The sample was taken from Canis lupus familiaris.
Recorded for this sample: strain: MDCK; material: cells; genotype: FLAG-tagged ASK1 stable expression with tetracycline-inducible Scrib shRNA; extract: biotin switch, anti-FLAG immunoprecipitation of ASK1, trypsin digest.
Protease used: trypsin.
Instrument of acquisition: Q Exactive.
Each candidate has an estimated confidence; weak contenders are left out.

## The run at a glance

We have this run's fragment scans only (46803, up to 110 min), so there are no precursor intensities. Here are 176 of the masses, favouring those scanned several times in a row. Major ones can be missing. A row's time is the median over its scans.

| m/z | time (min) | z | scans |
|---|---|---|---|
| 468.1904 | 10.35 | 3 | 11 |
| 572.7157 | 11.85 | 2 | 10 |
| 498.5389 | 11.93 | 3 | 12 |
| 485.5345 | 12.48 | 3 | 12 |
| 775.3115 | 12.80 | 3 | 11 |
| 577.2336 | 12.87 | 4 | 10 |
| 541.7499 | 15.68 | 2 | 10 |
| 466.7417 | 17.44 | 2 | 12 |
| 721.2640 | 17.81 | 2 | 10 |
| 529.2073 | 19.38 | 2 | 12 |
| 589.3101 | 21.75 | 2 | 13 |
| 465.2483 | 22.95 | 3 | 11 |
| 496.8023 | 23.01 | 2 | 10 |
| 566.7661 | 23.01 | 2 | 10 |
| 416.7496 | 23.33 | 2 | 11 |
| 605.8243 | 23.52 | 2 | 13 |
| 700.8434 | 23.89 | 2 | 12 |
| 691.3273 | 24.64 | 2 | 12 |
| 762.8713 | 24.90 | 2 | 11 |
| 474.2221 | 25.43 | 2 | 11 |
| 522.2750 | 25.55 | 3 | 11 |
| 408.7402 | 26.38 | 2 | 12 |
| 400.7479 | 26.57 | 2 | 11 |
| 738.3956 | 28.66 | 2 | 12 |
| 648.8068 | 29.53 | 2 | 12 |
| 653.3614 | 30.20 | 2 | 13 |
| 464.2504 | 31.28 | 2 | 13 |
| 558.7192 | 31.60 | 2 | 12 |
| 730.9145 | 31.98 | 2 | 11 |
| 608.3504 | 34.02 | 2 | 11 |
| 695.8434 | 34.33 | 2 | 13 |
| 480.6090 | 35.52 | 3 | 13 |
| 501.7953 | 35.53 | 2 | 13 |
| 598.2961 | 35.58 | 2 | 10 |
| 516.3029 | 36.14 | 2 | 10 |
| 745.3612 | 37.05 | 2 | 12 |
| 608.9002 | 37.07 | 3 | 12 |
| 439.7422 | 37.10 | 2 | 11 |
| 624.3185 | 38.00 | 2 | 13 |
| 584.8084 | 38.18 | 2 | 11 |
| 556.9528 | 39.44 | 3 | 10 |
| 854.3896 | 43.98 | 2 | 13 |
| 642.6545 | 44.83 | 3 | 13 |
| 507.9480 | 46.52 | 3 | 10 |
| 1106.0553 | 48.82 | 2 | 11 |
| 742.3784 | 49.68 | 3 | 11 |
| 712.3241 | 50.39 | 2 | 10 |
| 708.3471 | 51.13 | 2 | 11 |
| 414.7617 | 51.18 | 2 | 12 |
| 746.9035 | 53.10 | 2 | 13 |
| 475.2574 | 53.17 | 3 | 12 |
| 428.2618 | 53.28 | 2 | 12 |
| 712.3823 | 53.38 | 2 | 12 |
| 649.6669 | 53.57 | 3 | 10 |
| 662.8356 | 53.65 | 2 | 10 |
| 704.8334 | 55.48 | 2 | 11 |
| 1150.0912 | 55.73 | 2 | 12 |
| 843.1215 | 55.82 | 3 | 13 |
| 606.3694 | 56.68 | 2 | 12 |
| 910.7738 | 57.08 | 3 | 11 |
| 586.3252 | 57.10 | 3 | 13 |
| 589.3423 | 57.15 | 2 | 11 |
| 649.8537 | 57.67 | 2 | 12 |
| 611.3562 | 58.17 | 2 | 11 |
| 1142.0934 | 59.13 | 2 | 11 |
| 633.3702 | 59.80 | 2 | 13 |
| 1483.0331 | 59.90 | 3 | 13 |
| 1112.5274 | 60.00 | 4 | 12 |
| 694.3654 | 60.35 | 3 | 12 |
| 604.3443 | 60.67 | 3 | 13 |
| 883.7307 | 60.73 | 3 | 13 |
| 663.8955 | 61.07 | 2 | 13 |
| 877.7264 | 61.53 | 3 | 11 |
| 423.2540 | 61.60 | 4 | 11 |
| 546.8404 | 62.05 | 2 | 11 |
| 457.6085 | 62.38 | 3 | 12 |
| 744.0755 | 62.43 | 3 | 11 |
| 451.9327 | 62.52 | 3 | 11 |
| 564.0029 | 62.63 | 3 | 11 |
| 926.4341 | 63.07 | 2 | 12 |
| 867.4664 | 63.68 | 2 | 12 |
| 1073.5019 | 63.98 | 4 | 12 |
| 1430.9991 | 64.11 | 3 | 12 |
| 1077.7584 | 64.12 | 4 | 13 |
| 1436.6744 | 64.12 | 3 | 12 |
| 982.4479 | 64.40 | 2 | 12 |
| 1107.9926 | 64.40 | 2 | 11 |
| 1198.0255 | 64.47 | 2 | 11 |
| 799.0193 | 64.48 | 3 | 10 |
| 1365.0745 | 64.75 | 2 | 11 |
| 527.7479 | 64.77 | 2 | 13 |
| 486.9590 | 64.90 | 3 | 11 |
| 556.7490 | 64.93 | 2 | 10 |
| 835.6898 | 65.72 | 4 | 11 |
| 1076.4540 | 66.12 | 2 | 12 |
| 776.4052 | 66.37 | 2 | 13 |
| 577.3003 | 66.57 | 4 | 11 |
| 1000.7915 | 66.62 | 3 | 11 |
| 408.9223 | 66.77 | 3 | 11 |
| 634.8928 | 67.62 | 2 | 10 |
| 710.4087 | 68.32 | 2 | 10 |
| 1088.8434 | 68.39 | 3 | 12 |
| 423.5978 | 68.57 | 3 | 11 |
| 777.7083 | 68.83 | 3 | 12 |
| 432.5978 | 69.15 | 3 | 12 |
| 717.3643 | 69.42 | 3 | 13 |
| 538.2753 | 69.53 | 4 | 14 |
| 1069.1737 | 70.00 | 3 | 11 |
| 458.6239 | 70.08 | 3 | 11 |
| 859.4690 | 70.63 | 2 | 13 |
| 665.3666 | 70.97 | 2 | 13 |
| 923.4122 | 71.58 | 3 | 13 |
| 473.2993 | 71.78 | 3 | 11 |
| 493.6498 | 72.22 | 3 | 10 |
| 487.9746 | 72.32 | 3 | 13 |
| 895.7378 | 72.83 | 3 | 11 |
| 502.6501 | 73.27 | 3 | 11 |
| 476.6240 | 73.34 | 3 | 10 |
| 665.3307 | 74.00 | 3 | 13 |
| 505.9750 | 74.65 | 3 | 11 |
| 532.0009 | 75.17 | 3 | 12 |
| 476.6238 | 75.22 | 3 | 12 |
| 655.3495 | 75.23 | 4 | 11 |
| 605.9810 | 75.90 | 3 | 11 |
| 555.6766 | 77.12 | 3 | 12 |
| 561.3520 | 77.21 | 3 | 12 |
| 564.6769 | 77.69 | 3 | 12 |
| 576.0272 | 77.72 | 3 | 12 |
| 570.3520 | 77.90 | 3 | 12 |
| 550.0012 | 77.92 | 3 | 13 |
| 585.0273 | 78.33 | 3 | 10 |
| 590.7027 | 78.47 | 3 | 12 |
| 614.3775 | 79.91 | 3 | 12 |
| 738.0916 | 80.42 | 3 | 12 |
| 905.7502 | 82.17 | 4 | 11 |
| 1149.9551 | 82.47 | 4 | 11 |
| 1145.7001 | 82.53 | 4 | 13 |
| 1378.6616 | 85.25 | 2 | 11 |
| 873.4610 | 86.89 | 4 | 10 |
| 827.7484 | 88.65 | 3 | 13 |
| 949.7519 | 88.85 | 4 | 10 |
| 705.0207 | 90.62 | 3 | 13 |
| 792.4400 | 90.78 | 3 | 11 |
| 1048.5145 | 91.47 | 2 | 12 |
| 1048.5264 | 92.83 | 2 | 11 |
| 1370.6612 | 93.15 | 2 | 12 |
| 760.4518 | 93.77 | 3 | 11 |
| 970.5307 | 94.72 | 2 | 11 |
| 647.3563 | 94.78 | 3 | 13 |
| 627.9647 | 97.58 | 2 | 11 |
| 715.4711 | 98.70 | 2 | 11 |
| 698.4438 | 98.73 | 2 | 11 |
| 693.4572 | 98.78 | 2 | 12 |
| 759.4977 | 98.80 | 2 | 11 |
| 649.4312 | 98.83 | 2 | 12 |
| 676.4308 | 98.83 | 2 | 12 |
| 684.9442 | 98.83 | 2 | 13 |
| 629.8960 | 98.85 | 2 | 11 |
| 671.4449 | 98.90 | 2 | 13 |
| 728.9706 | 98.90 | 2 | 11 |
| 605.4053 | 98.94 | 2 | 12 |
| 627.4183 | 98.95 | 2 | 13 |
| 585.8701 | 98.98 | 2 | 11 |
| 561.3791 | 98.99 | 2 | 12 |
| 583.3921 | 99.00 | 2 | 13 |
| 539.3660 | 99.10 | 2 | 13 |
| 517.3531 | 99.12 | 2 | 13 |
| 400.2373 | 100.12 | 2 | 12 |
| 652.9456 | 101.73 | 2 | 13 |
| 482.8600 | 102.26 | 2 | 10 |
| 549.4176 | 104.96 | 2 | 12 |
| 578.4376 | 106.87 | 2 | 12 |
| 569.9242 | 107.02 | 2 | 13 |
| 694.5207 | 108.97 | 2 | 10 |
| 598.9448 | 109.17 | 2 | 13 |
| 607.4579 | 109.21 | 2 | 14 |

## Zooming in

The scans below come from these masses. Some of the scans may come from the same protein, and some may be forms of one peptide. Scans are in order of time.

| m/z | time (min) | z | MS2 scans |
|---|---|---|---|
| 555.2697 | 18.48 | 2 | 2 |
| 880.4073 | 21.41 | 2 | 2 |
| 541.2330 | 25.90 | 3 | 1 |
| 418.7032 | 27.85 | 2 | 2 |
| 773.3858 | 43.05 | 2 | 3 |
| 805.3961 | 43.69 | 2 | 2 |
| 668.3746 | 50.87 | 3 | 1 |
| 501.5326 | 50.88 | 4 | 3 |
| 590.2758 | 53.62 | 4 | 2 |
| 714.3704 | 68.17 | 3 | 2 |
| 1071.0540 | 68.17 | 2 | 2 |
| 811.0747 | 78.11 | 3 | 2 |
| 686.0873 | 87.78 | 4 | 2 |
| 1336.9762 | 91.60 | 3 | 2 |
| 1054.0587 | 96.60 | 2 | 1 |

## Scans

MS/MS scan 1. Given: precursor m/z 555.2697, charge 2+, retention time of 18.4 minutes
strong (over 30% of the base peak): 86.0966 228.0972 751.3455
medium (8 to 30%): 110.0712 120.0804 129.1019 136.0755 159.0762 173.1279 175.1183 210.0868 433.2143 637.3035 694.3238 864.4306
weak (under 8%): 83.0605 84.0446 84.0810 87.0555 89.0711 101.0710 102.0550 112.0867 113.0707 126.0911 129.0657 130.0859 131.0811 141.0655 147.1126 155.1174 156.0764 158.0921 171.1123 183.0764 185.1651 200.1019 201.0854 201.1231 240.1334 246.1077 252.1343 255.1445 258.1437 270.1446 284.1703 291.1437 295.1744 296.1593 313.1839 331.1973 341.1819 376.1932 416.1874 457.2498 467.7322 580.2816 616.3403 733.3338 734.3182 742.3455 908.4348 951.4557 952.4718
Identified fragments: no assignments
Sequence: unidentified

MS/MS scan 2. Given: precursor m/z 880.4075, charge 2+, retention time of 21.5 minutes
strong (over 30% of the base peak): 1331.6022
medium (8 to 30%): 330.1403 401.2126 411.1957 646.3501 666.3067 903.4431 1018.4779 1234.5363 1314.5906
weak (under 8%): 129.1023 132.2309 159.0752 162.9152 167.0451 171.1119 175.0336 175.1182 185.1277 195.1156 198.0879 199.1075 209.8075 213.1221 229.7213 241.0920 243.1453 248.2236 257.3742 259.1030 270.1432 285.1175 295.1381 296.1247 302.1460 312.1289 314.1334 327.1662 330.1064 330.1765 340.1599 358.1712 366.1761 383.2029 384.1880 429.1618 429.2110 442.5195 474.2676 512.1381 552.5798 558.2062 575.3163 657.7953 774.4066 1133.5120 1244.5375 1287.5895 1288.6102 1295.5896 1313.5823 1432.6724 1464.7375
Identified fragments: 159.08 [internal TG], 171.11 [internal GL], 175.12 [y1], 198.09 [b2-H2O], 199.11 [internal PT], 296.12 [internal PTD-H2O], 302.15 [a4], 312.13 [b4-H2O], 314.13 [internal PTD], 330.14 [b4], 358.17 [internal QATG], 401.21 [a5], 411.20 [b5-H2O], 429.16 [internal PTDD], 429.21 [b5], 474.27 [y4], 558.21 [internal PTDDE], 575.32 [y5], 646.35 [y6], 657.80 [y12-NH3²⁺], 666.31 [y12²⁺], 774.41 [y7], 903.44 [y8], 1018.48 [y9], 1133.51 [y10], 1234.54 [y11], 1313.58 [y12-H2O], 1314.59 [y12-NH3], 1331.60 [y12]
Sequence: NTGGVPTDDEQATGLER (prob. 0.99)
From: Cytochrome c oxidase subunit 5B, mitochondrial (COX5B, A0A8C0Z1D7)

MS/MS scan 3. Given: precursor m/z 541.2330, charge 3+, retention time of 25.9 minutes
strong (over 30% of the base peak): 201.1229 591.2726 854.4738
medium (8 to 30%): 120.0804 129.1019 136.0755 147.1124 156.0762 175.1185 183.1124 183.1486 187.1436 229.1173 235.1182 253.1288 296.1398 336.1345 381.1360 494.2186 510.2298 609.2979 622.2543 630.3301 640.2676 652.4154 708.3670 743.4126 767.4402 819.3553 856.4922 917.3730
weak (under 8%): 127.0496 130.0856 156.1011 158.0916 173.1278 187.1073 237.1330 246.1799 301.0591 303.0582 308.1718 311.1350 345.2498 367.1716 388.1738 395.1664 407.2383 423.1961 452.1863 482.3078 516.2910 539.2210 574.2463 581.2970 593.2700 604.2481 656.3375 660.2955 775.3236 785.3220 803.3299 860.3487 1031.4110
Identified fragments: 136.08 [immonium Y], 158.09 [y1-NH3], 175.12 [y1], 296.14 [y5²⁺], 367.17 [a4], 381.14 [y3], 395.17 [b4], 452.19 [b5], 494.22 [y4], 539.22 [b6], 574.25 [y5-NH3], 591.27 [y5], 622.25 [b7-H2O], 640.27 [b7], 785.32 [b8-H2O], 803.33 [b8], 819.36 [y8], 860.35 [b9], 917.37 [b10], 1031.41 [b11]
Sequence: AGEHGSTYGGNPLGC[+45.9877]R (prob. 0.90)
From: Ornithine aminotransferase (OAT, A0A8C0T769)

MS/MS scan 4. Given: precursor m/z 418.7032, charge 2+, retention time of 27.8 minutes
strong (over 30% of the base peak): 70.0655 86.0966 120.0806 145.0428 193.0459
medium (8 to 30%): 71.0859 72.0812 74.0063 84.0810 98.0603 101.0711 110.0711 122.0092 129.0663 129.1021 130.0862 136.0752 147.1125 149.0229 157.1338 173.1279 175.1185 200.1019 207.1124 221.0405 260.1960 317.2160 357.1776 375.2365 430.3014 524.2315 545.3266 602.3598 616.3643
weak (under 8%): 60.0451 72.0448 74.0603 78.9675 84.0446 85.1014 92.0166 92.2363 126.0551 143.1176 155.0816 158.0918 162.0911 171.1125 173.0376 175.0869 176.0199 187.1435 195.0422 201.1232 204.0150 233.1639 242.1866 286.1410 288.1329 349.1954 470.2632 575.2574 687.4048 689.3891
Identified fragments: 84.08 [immonium K-NH3], 86.10 [immonium L/I], 122.01 [a1], 129.10 [y1-H2O], 130.09 [y1-NH3], 147.11 [y1], 193.05 [a2], 221.04 [b2], 242.19 [y2-H2O], 260.20 [y2], 286.14 [internal DLG], 317.22 [y3], 357.18 [internal ADLG], 430.30 [y4], 545.33 [y5], 616.36 [y6], 687.40 [y7]
Sequence: C[+45.9877]AADLGLK (prob. 0.90)
From: HIT domain-containing protein (A0A8C0S6Q6)

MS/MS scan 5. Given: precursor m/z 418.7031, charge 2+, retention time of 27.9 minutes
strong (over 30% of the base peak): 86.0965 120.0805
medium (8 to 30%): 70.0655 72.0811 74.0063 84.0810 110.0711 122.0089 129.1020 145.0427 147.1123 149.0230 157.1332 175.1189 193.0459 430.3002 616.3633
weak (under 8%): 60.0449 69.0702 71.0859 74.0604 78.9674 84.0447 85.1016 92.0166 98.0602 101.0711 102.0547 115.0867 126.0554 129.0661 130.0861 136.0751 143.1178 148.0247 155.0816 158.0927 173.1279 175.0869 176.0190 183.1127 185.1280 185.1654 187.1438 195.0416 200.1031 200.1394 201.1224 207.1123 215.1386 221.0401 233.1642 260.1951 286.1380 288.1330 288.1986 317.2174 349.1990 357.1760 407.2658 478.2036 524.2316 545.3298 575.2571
The same precursor as scan 4 and at about the same time. The peaks in common include that scan's b2, y1, y2, y3, y4, y5 and y6.
Identified fragments: 84.08 [immonium K-NH3], 86.10 [immonium L/I], 122.01 [a1], 129.10 [y1-H2O], 130.09 [y1-NH3], 147.11 [y1], 193.05 [a2], 221.04 [b2], 260.20 [y2], 286.14 [internal DLG], 317.22 [y3], 357.18 [internal ADLG], 430.30 [y4], 545.33 [y5], 616.36 [y6]
Sequence: C[+45.9877]AADLGLK (prob. 0.90)
From: HIT domain-containing protein (A0A8C0S6Q6)

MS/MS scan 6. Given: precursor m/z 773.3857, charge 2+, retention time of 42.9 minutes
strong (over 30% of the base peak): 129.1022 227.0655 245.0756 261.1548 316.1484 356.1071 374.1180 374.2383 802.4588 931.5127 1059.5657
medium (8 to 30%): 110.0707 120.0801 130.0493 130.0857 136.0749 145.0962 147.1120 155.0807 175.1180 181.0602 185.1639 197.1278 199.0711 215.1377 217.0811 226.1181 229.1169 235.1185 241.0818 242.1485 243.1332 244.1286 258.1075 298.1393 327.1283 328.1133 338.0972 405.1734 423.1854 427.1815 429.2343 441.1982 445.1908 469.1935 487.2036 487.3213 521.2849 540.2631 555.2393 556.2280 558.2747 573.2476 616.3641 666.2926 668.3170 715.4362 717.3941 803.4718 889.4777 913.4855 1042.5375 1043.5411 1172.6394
Identified fragments: 129.10 [y1-H2O], 130.09 [y1-NH3], 147.11 [y1], 215.14 [internal EI-CO], 217.08 [a2], 227.07 [b2-H2O], 229.12 [internal VE], 242.15 [internal IQ], 243.13 [internal EI], 244.13 [y2-NH3], 245.08 [b2], 258.11 [internal QE], 261.15 [y2], 298.14 [internal ESV-H2O], 316.15 [internal ESV], 356.11 [b3-H2O], 374.12 [b3], 374.24 [y3], 429.23 [internal SVEI], 445.19 [internal ESVE], 469.19 [b4-H2O], 487.20 [b4], 487.32 [y4], 521.28 [y9-H2O²⁺], 616.36 [y5], 715.44 [y6], 802.46 [y7], 913.49 [y8-H2O], 931.51 [y8], 1042.54 [y9-NH3], 1043.54 [y9-NH3 isotope], 1059.57 [y9], 1172.64 [y10]
Sequence: EDEIQESVEIINK (prob. 0.99)
From: Ornithine aminotransferase (OAT, A0A8C0T769)

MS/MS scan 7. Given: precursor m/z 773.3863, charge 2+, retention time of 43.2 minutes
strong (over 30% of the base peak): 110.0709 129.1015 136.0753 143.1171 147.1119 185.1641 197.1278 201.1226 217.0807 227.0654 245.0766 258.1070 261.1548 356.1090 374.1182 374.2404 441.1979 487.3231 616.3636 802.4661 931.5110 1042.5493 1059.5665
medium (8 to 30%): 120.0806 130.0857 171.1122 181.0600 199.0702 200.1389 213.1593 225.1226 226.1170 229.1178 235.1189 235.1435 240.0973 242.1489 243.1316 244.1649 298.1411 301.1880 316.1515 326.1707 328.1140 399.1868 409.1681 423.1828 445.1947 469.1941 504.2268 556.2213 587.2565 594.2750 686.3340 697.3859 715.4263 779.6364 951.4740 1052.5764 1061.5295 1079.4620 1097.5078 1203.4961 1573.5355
Same precursor as scan 6 and at about the same time. Shared peaks include scan 6's y2, y3, y4, y5, y6, y7, y8 and y9.
Identified fragments: 129.10 [y1-H2O], 130.09 [y1-NH3], 147.11 [y1], 201.12 [internal VE-CO], 217.08 [a2], 225.12 [internal EI-H2O], 227.07 [b2-H2O], 229.12 [internal VE], 240.10 [internal QE-H2O], 242.15 [internal IQ], 243.13 [internal EI], 245.08 [b2], 258.11 [internal QE], 261.15 [y2], 298.14 [internal ESV-H2O], 316.15 [internal ESV], 356.11 [b3-H2O], 374.12 [b3], 374.24 [y3], 445.19 [internal ESVE], 469.19 [b4-H2O], 487.32 [y4], 616.36 [y5], 715.43 [y6], 802.47 [y7], 931.51 [y8], 1042.55 [y9-NH3], 1059.57 [y9]
Sequence: EDEIQESVEIINK (prob. 0.99)
From: Ornithine aminotransferase (OAT, A0A8C0T769)

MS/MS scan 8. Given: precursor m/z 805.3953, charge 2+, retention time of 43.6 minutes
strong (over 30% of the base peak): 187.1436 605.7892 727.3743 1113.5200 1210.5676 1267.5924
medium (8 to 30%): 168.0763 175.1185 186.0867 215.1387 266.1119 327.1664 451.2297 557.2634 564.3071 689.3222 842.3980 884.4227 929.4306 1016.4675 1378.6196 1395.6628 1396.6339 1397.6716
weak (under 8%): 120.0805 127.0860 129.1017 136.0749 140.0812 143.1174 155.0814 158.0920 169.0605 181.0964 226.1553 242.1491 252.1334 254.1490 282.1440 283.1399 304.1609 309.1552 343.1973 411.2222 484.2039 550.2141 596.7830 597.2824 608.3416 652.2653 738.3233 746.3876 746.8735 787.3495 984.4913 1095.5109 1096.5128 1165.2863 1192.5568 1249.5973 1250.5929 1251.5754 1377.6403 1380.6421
Identified fragments: 120.08 [immonium F], 127.09 [internal GP-CO], 136.07 [immonium Y], 155.08 [internal GP], 158.09 [y1-NH3], 175.12 [y1], 186.09 [internal QG], 187.14 [a2], 215.14 [b2], 242.15 [internal IQ], 252.13 [internal GPP], 282.14 [internal PPS], 283.14 [internal QGP], 304.16 [y2], 343.20 [b3], 451.23 [y3], 484.20 [internal PPSSD], 550.21 [internal PSSDY], 557.26 [y9²⁺], 564.31 [y4], 596.78 [y10-H2O²⁺], 597.28 [y10-H2O²⁺ isotope], 605.79 [y10²⁺], 689.32 [y12-H2O²⁺], 727.37 [y5], 842.40 [y6], 929.43 [y7], 1016.47 [y8], 1095.51 [y9-H2O], 1096.51 [y9-H2O isotope], 1113.52 [y9], 1192.56 [y10-H2O], 1210.57 [y10], 1267.59 [y11], 1377.64 [y12-H2O], 1378.62 [y12-NH3], 1395.66 [y12]
Sequence: TIQGPPSSDYIFER (prob. 0.99)
From: Ornithine aminotransferase (OAT, A0A8C0T769)

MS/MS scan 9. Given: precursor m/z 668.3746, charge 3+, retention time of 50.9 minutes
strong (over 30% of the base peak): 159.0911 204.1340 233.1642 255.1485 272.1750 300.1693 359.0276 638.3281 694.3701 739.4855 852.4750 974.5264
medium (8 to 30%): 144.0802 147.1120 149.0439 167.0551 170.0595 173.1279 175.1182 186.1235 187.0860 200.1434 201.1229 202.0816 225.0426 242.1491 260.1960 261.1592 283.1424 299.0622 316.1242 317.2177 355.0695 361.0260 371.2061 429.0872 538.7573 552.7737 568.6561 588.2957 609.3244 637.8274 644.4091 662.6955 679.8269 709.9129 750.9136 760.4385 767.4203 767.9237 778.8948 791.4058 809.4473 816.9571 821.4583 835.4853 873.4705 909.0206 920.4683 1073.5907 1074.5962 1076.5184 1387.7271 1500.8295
Identified fragments: 147.11 [y1], 159.09 [immonium W], 186.12 [y2-H2O], 204.13 [y2], 272.18 [a2], 300.17 [b2], 317.22 [y3], 371.21 [b3], 568.66 [y16³⁺], 662.70 [precursor-NH3³⁺], 679.83 [b12-NH3²⁺], 709.91 [y13²⁺], 767.42 [y14²⁺], 767.92 [y14²⁺ isotope], 778.89 [b14-NH3²⁺], 816.96 [y15²⁺], 852.48 [y16²⁺], 909.02 [y17²⁺]
Sequence: WLAVDHEGVRPDVVLLGK (prob. 0.90)
From: Ornithine aminotransferase (OAT, A0A8C0T769)

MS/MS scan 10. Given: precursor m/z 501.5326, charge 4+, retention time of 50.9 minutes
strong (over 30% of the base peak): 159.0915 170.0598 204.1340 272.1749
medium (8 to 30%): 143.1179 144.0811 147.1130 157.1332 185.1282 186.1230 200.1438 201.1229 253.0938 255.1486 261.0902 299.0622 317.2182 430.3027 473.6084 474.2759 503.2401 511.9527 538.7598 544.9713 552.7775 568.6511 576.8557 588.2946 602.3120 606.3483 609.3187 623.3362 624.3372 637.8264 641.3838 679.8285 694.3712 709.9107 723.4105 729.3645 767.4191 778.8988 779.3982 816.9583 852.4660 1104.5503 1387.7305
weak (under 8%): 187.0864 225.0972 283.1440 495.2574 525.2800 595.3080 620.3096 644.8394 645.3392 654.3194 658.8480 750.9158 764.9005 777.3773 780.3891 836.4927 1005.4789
The same neutral mass as scan 9, in a different charge state and at about the same time. Recurring here: that scan's y1, y2, y3, y13²⁺, y14²⁺, y15²⁺, y16²⁺ and y16³⁺.
Identified fragments: 147.11 [y1], 157.13 [internal LA-CO], 159.09 [immonium W], 185.13 [internal LA], 186.12 [y2-H2O], 204.13 [y2], 225.10 [internal DH-CO], 253.09 [internal DH], 272.17 [a2], 317.22 [y3], 430.30 [y4], 473.61 [y13³⁺], 511.95 [y14³⁺], 525.28 [b14³⁺], 544.97 [y15³⁺], 568.65 [y16³⁺], 576.86 [y11²⁺], 606.35 [y17³⁺], 641.38 [y12²⁺], 679.83 [b12-NH3²⁺], 709.91 [y13²⁺], 729.36 [b13-NH3²⁺], 767.42 [y14²⁺], 778.90 [b14-NH3²⁺], 779.40 [b14-NH3²⁺ isotope], 816.96 [y15²⁺], 852.47 [y16²⁺]
Sequence: WLAVDHEGVRPDVVLLGK (prob. 0.99)
From: Ornithine aminotransferase (OAT, A0A8C0T769)

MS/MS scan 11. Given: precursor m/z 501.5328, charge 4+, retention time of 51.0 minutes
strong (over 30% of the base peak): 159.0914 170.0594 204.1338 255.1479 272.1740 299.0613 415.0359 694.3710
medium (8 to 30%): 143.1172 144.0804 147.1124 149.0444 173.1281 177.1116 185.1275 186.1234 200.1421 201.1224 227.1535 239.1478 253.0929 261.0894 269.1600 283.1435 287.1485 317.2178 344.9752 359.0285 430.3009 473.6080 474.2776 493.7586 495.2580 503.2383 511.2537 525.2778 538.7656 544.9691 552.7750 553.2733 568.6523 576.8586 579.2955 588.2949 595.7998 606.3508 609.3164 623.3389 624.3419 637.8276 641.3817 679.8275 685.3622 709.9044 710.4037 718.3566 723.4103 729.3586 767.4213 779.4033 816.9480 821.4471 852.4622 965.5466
The same neutral mass as scan 9, at another charge and at about the same time. The peaks in common include that scan's y1, y2, y3, y13²⁺, y14²⁺, y15²⁺, y16²⁺ and y16³⁺.
Identified fragments: 147.11 [y1], 159.09 [immonium W], 186.12 [y2-H2O], 204.13 [y2], 272.17 [a2], 317.22 [y3], 430.30 [y4], 473.61 [y13³⁺], 525.28 [b14³⁺], 544.97 [y15³⁺], 568.65 [y16³⁺], 576.86 [y11²⁺], 606.35 [y17³⁺], 641.38 [y12²⁺], 679.83 [b12-NH3²⁺], 709.90 [y13²⁺], 710.40 [y13²⁺ isotope], 729.36 [b13-NH3²⁺], 767.42 [y14²⁺], 816.95 [y15²⁺], 852.46 [y16²⁺]
Sequence: WLAVDHEGVRPDVVLLGK (prob. 0.99)
From: Ornithine aminotransferase (OAT, A0A8C0T769)

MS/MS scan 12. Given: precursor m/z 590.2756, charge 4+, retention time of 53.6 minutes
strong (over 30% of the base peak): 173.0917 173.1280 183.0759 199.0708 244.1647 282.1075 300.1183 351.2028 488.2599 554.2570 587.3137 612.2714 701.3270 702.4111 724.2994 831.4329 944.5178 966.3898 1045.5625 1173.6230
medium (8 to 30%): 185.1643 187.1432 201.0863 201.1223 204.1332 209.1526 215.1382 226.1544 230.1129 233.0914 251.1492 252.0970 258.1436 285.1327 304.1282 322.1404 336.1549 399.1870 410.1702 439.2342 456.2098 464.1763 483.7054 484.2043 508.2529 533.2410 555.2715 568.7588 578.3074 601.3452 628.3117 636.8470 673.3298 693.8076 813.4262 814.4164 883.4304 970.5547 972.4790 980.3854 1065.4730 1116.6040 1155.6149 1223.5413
Identified fragments: 226.15 [y2-H2O], 244.16 [y2], 258.14 [internal SAV], 304.13 [internal SAY-H2O], 322.14 [internal SAY], 410.17 [internal FDF], 439.23 [b3], 483.71 [y8²⁺], 484.20 [y8²⁺ isotope], 533.24 [y9²⁺], 554.26 [b4], 568.76 [y10²⁺], 612.27 [y11²⁺], 673.33 [a5], 693.81 [y12²⁺], 701.33 [b5], 724.30 [y6], 814.42 [b6], 883.43 [b7-H2O], 966.39 [y8], 972.48 [b8], 1065.47 [y9], 1223.54 [y11]
Sequence: KYFDFLSAYSAVNQGHC[+45.9877]HPK (prob. 0.90)
From: Ornithine aminotransferase (OAT, A0A8C0T769)

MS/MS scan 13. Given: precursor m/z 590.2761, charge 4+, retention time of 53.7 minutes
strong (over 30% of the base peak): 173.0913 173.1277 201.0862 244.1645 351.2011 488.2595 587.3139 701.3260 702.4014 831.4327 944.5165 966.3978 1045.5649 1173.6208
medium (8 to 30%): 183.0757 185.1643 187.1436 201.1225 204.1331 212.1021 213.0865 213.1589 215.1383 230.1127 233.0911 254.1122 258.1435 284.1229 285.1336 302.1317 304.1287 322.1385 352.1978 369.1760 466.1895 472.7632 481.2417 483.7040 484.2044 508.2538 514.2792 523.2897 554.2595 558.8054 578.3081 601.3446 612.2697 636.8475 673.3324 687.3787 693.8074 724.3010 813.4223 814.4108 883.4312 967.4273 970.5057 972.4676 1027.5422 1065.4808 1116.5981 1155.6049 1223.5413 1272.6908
The same precursor as scan 12 and at about the same time. Recurring here: that scan's y2, y6, y8, y8²⁺, y9, y11, y11²⁺ and y12²⁺.
Identified fragments: 244.16 [y2], 483.70 [y8²⁺], 554.26 [b4], 612.27 [y11²⁺], 673.33 [a5], 693.81 [y12²⁺], 701.33 [b5], 724.30 [y6], 814.41 [b6], 883.43 [b7-H2O], 966.40 [y8], 972.47 [b8], 1065.48 [y9], 1223.54 [y11]
Sequence: KYFDFLSAYSAVNQGHC[+45.9877]HPK (prob. 0.90)
From: Ornithine aminotransferase (OAT, A0A8C0T769)

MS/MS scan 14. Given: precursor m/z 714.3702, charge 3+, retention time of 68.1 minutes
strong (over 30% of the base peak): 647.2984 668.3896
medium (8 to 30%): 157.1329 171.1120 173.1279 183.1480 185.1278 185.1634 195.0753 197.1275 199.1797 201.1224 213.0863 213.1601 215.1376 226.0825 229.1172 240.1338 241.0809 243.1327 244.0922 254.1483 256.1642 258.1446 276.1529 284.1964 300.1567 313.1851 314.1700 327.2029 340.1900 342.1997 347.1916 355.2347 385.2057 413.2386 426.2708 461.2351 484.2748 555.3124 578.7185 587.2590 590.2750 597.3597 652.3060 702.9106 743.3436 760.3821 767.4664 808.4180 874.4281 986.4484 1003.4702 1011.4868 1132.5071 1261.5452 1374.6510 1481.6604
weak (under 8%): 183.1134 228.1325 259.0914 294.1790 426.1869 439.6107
Identified fragments: 157.13 [internal AI-CO], 171.11 [b2], 185.13 [internal AI], 185.16 [internal VL-CO], 201.12 [internal EV-CO], 213.16 [internal VL], 215.14 [internal LE-CO], 226.08 [internal EN-H2O], 228.13 [internal NL], 229.12 [internal EV], 241.08 [internal EE-H2O], 243.13 [internal LE], 244.09 [internal EN], 256.16 [internal AIA], 258.14 [y2-H2O], 259.09 [internal EE], 276.15 [y2], 284.20 [b3], 300.16 [internal LGE], 314.17 [internal ALE], 327.20 [internal AIAA], 342.20 [internal LEV], 347.19 [y3], 355.23 [b4], 385.21 [internal AALE], 413.24 [internal ALEV], 426.27 [b5], 461.24 [y4], 590.28 [y5], 647.30 [y6], 668.39 [b7], 743.34 [y7-NH3], 760.38 [y7], 767.47 [b8], 874.43 [y8], 986.45 [y9-NH3], 1003.47 [y9], 1132.51 [y10], 1261.55 [y11], 1374.65 [y12]
Sequence: VAIAALEVLEEENLGENAEK (prob. 0.99)
From: Ornithine aminotransferase (OAT, A0A8C0T769)

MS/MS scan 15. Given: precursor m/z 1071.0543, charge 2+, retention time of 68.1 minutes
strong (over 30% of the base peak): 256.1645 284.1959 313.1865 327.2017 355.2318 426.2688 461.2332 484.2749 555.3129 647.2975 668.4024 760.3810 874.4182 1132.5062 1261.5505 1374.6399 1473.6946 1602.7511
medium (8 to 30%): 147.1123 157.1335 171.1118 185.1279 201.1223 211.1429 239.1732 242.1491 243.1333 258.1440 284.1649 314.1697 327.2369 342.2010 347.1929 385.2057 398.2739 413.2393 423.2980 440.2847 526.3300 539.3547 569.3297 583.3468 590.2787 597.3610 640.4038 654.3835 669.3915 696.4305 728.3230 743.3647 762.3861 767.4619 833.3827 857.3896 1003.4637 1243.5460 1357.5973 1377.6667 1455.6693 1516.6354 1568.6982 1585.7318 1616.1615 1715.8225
Same neutral mass as scan 14, in a different charge state and at about the same time. Shared peaks include scan 14's y5, y6, y7, y8, y9, y10, y11 and y12.
Identified fragments: 147.11 [y1], 157.13 [internal AI-CO], 171.11 [b2], 185.13 [internal AI], 243.13 [internal LE], 256.16 [internal AIA], 258.14 [y2-H2O], 284.20 [b3], 314.17 [internal ALE], 327.20 [internal AIAA], 327.24 [a4], 342.20 [internal LEV], 347.19 [y3], 355.23 [b4], 385.21 [internal AALE], 398.27 [a5], 413.24 [internal ALEV], 426.27 [b5], 461.23 [y4], 539.35 [b6], 590.28 [y5], 640.40 [a7], 647.30 [y6], 668.40 [b7], 743.36 [y7-NH3], 760.38 [y7], 767.46 [b8], 857.39 [y8-NH3], 874.42 [y8], 1003.46 [y9], 1132.51 [y10], 1243.55 [y11-H2O], 1261.55 [y11], 1357.60 [y12-NH3], 1374.64 [y12], 1473.69 [y13], 1585.73 [y14-NH3], 1602.75 [y14], 1715.82 [y15]
Sequence: VAIAALEVLEEENLGENAEK (prob. 0.99)
From: Ornithine aminotransferase (OAT, A0A8C0T769)

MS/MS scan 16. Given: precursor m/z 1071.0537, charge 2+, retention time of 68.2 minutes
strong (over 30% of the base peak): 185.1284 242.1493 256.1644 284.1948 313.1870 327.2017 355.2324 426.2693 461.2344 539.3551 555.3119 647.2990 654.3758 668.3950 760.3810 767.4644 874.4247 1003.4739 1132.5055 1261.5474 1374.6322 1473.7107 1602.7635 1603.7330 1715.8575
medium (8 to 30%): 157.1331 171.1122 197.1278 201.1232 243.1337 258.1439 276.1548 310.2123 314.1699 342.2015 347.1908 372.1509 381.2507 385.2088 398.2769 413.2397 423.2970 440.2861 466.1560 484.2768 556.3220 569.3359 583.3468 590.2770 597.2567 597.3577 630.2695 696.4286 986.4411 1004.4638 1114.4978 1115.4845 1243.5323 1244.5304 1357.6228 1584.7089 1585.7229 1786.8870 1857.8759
Same precursor as scan 15 and at about the same time. The peaks in common include that scan's y7, y8, y9, y10, y11, y12, y13 and y14.
Identified fragments: 157.13 [internal AI-CO], 171.11 [b2], 185.13 [internal AI], 243.13 [internal LE], 256.16 [internal AIA], 258.14 [y2-H2O], 276.15 [y2], 284.19 [b3], 314.17 [internal ALE], 327.20 [internal AIAA], 342.20 [internal LEV], 347.19 [y3], 355.23 [b4], 372.15 [internal GENA], 385.21 [internal AALE], 398.28 [a5], 413.24 [internal ALEV], 426.27 [b5], 461.23 [y4], 539.36 [b6], 590.28 [y5], 630.27 [y6-NH3], 647.30 [y6], 668.40 [b7], 760.38 [y7], 767.46 [b8], 874.42 [y8], 986.44 [y9-NH3], 1003.47 [y9], 1114.50 [y10-H2O], 1115.48 [y10-NH3], 1132.51 [y10], 1243.53 [y11-H2O], 1244.53 [y11-NH3], 1261.55 [y11], 1357.62 [y12-NH3], 1374.63 [y12], 1473.71 [y13], 1585.72 [y14-NH3], 1602.76 [y14], 1786.89 [y16]
Sequence: VAIAALEVLEEENLGENAEK (prob. 0.99)
From: Ornithine aminotransferase (OAT, A0A8C0T769)

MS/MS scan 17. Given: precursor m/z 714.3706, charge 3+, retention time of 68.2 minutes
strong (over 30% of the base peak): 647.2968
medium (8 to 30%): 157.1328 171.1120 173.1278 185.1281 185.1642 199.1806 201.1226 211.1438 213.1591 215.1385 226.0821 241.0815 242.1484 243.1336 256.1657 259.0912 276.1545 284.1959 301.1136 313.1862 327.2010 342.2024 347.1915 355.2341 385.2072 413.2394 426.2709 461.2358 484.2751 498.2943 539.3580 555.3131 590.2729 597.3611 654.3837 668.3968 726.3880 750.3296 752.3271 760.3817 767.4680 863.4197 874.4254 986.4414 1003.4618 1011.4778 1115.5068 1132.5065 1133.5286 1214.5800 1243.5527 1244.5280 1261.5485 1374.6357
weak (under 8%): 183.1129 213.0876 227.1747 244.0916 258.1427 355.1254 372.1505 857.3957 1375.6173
The same precursor as scan 14 and at about the same time. Recurring here: that scan's y5, y6, y7, y8, y9, y10, y11 and y12.
Identified fragments: 157.13 [internal AI-CO], 171.11 [b2], 185.13 [internal AI], 185.16 [internal VL-CO], 213.16 [internal VL], 215.14 [internal LE-CO], 226.08 [internal EN-H2O], 241.08 [internal EE-H2O], 243.13 [internal LE], 244.09 [internal EN], 256.17 [internal AIA], 258.14 [y2-H2O], 259.09 [internal EE], 276.15 [y2], 284.20 [b3], 301.11 [internal GEN], 327.20 [internal AIAA], 342.20 [internal LEV], 347.19 [y3], 355.23 [b4], 372.15 [internal GENA], 385.21 [internal AALE], 413.24 [internal ALEV], 426.27 [b5], 461.24 [y4], 539.36 [b6], 590.27 [y5], 647.30 [y6], 668.40 [b7], 760.38 [y7], 767.47 [b8], 857.40 [y8-NH3], 874.43 [y8], 986.44 [y9-NH3], 1003.46 [y9], 1132.51 [y10], 1243.55 [y11-H2O], 1244.53 [y11-NH3], 1261.55 [y11], 1374.64 [y12]
Sequence: VAIAALEVLEEENLGENAEK (prob. 0.99)
From: Ornithine aminotransferase (OAT, A0A8C0T769)

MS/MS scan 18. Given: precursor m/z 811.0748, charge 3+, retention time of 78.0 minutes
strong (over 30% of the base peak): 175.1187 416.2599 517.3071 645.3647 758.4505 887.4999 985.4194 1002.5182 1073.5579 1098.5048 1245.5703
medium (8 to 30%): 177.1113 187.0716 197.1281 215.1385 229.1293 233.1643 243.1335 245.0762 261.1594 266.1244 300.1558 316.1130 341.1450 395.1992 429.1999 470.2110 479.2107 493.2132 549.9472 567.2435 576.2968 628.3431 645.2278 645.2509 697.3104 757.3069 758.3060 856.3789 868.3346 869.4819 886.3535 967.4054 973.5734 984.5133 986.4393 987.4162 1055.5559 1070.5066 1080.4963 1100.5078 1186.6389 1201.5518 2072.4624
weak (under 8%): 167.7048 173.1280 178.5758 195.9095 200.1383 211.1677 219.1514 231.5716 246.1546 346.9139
Identified fragments: 175.12 [y1], 187.07 [internal AD], 215.14 [a2], 229.13 [y2-NH3], 233.16 [internal LF-CO], 243.13 [b2], 245.08 [internal DE], 246.15 [y2], 261.16 [internal LF], 266.12 [internal QH], 300.16 [internal IAD], 316.11 [internal ADE], 416.26 [y4], 429.20 [internal IADE], 493.21 [b8²⁺], 517.31 [y5], 628.34 [y6-NH3], 645.36 [y6], 758.45 [y7], 868.33 [b7-H2O], 869.48 [y8-H2O], 886.35 [b7], 887.50 [y8], 967.41 [b8-H2O], 984.51 [y9-H2O], 985.42 [b8], 1002.52 [y9], 1070.51 [a9], 1073.56 [y10], 1080.50 [b9-H2O], 1098.50 [b9], 1186.64 [y11], 1245.57 [b10]
Sequence: ELC[+45.9877]TQHQVLFIADEIQTGLAR (prob. 0.90)
From: Ornithine aminotransferase (OAT, A0A8C0T769)

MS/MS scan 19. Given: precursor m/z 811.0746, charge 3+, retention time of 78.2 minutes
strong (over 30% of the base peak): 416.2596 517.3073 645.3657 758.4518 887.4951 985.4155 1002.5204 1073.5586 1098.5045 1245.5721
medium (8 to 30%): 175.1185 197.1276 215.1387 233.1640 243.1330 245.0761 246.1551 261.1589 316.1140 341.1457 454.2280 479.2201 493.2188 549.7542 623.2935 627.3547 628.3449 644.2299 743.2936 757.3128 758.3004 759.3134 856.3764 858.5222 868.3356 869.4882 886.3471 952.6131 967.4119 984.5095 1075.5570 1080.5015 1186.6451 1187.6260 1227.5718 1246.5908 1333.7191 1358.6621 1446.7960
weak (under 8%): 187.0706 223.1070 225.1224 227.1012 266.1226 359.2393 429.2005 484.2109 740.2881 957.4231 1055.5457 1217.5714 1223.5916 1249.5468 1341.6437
The same precursor as scan 18 and at about the same time. Recurring here: scan 18's y4, y5, y6, y7, y8, y9, y10 and y11.
Identified fragments: 175.12 [y1], 187.07 [internal AD], 215.14 [a2], 225.12 [b2-H2O], 233.16 [internal LF-CO], 243.13 [b2], 245.08 [internal DE], 246.16 [y2], 261.16 [internal LF], 266.12 [internal QH], 316.11 [internal ADE], 359.24 [y3], 416.26 [y4], 429.20 [internal IADE], 484.21 [b8-H2O²⁺], 493.22 [b8²⁺], 517.31 [y5], 549.75 [b9²⁺], 623.29 [b10²⁺], 627.35 [y6-H2O], 628.34 [y6-NH3], 645.37 [y6], 740.29 [b6-H2O], 758.30 [b6], 758.45 [y7], 868.34 [b7-H2O], 869.49 [y8-H2O], 886.35 [b7], 887.50 [y8], 957.42 [a8], 967.41 [b8-H2O], 984.51 [y9-H2O], 985.42 [b8], 1002.52 [y9], 1055.55 [y10-H2O], 1073.56 [y10], 1080.50 [b9-H2O], 1098.50 [b9], 1186.65 [y11], 1217.57 [a10], 1227.57 [b10-H2O], 1245.57 [b10], 1333.72 [y12], 1341.64 [b11-NH3], 1358.66 [b11], 1446.80 [y13]
Sequence: ELC[+45.9877]TQHQVLFIADEIQTGLAR (prob. 0.90)
From: Ornithine aminotransferase (OAT, A0A8C0T769)

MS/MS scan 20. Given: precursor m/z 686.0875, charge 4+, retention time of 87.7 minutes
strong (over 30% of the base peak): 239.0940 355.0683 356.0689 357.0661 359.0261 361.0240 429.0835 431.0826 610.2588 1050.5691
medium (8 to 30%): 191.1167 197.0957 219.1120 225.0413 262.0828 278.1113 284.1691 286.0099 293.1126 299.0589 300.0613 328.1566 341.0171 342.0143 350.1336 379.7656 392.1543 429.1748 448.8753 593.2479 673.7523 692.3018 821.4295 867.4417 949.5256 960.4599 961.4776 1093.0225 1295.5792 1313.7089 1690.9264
Identified fragments: 191.12 [a2], 219.11 [b2], 284.17 [y2], 350.13 [internal GEY], 392.15 [internal YNN], 610.26 [b5], 692.30 [b6-NH3], 821.43 [y6], 949.53 [y7], 960.46 [y15²⁺], 1050.57 [y8]
Sequence: AFYNNVLGEYEEYVTKLFNYHK (prob. 0.90)
From: Ornithine aminotransferase (OAT, A0A8C0T769)

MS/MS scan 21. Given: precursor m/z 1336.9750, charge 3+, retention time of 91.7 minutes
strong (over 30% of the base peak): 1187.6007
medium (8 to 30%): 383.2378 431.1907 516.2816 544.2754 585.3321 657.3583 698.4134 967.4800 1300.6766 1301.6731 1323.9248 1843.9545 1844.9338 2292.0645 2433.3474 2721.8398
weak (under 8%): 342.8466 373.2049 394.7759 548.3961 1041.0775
Identified fragments: 373.20 [b4], 431.19 [internal PGFE], 544.28 [internal PGFEI], 585.33 [y5], 657.36 [internal PGFEII], 698.41 [y6], 1187.60 [y10], 1300.68 [y11], 1301.67 [y11 isotope], 1843.95 [y16]
Sequence: TLSAISSSTDPSSYDGFGPFM(+15.99)PGFEIIPYNDLPALER isolated at M+1 (prob. 0.60)
From: Ornithine aminotransferase (OAT, A0A8C0T769), if the peptide is right

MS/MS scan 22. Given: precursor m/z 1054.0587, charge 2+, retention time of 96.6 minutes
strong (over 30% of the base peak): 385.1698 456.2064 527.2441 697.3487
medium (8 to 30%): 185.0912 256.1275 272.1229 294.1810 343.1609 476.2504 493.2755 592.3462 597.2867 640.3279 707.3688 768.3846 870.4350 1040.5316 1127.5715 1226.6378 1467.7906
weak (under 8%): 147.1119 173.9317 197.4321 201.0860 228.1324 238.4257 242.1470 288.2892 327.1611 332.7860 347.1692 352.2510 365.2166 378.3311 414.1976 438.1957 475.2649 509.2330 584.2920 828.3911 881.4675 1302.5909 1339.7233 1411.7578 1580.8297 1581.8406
Identified fragments: 147.11 [y1], 185.09 [b2], 201.09 [internal AE], 228.13 [a3], 242.15 [internal ALG], 256.13 [b3], 272.12 [internal AAE], 294.18 [y2], 343.16 [internal DVQ], 347.17 [internal QAF], 365.22 [y3], 385.17 [b4], 414.20 [internal DVQA], 438.20 [b5-H2O], 456.21 [b5], 475.26 [y4-H2O], 476.25 [y4-NH3], 493.28 [y4], 509.23 [b6-H2O], 527.24 [b6], 592.35 [y5], 640.33 [b7], 697.35 [b8], 707.37 [y6], 768.38 [b9], 870.44 [y7], 881.47 [b10], 1040.53 [y9], 1127.57 [y10], 1226.64 [y11], 1339.72 [y12], 1467.79 [y14]
Sequence: (+42.01)-AAAEAALGALVSGLYDVQAFK (prob. 0.99)
From: Uridine 5'-monophosphate synthase (UMPS, A0A8C0Z612)

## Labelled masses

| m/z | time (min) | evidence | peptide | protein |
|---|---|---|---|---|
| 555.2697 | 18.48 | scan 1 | unknown | - |
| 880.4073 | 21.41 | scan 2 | NTGGVPTDDEQATGLER | COX5B |
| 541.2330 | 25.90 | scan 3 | AGEHGSTYGGNPLGC[+45.9877]R | OAT |
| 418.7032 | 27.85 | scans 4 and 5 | C[+45.9877]AADLGLK | HIT domain-containing protein (A0A8C0S6Q6) |
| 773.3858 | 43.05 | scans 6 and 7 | EDEIQESVEIINK | OAT |
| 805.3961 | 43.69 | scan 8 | TIQGPPSSDYIFER | OAT |
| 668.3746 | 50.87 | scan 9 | WLAVDHEGVRPDVVLLGK | OAT |
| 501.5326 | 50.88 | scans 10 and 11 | WLAVDHEGVRPDVVLLGK | OAT |
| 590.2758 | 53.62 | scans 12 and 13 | KYFDFLSAYSAVNQGHC[+45.9877]HPK | OAT |
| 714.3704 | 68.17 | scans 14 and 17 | VAIAALEVLEEENLGENAEK | OAT |
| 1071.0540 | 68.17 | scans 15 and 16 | VAIAALEVLEEENLGENAEK | OAT |
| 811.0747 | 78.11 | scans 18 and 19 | ELC[+45.9877]TQHQVLFIADEIQTGLAR | OAT |
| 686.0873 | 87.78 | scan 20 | AFYNNVLGEYEEYVTKLFNYHK | OAT |
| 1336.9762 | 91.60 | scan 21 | TLSAISSSTDPSSYDGFGPFM(+15.99)PGFEIIPYNDLPALER isolated at M+1 (uncertain) | OAT, if the peptide is right |
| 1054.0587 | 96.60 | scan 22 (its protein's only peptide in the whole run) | (+42.01)-AAAEAALGALVSGLYDVQAFK | UMPS (rests on one peptide) |

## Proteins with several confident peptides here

- Scans 3, 6, 7, 8, 9, 10, 11, 12, 13, 14, 15, 16, 17, 18, 19 and 20: 8 peptides of Ornithine aminotransferase (OAT, A0A8C0T769). These scans cover residues 34-47, 78-97, 115-136, 252-272, 276-293, 317-352 and 423-435 of its 440 residues. Scan 21 may belong here too.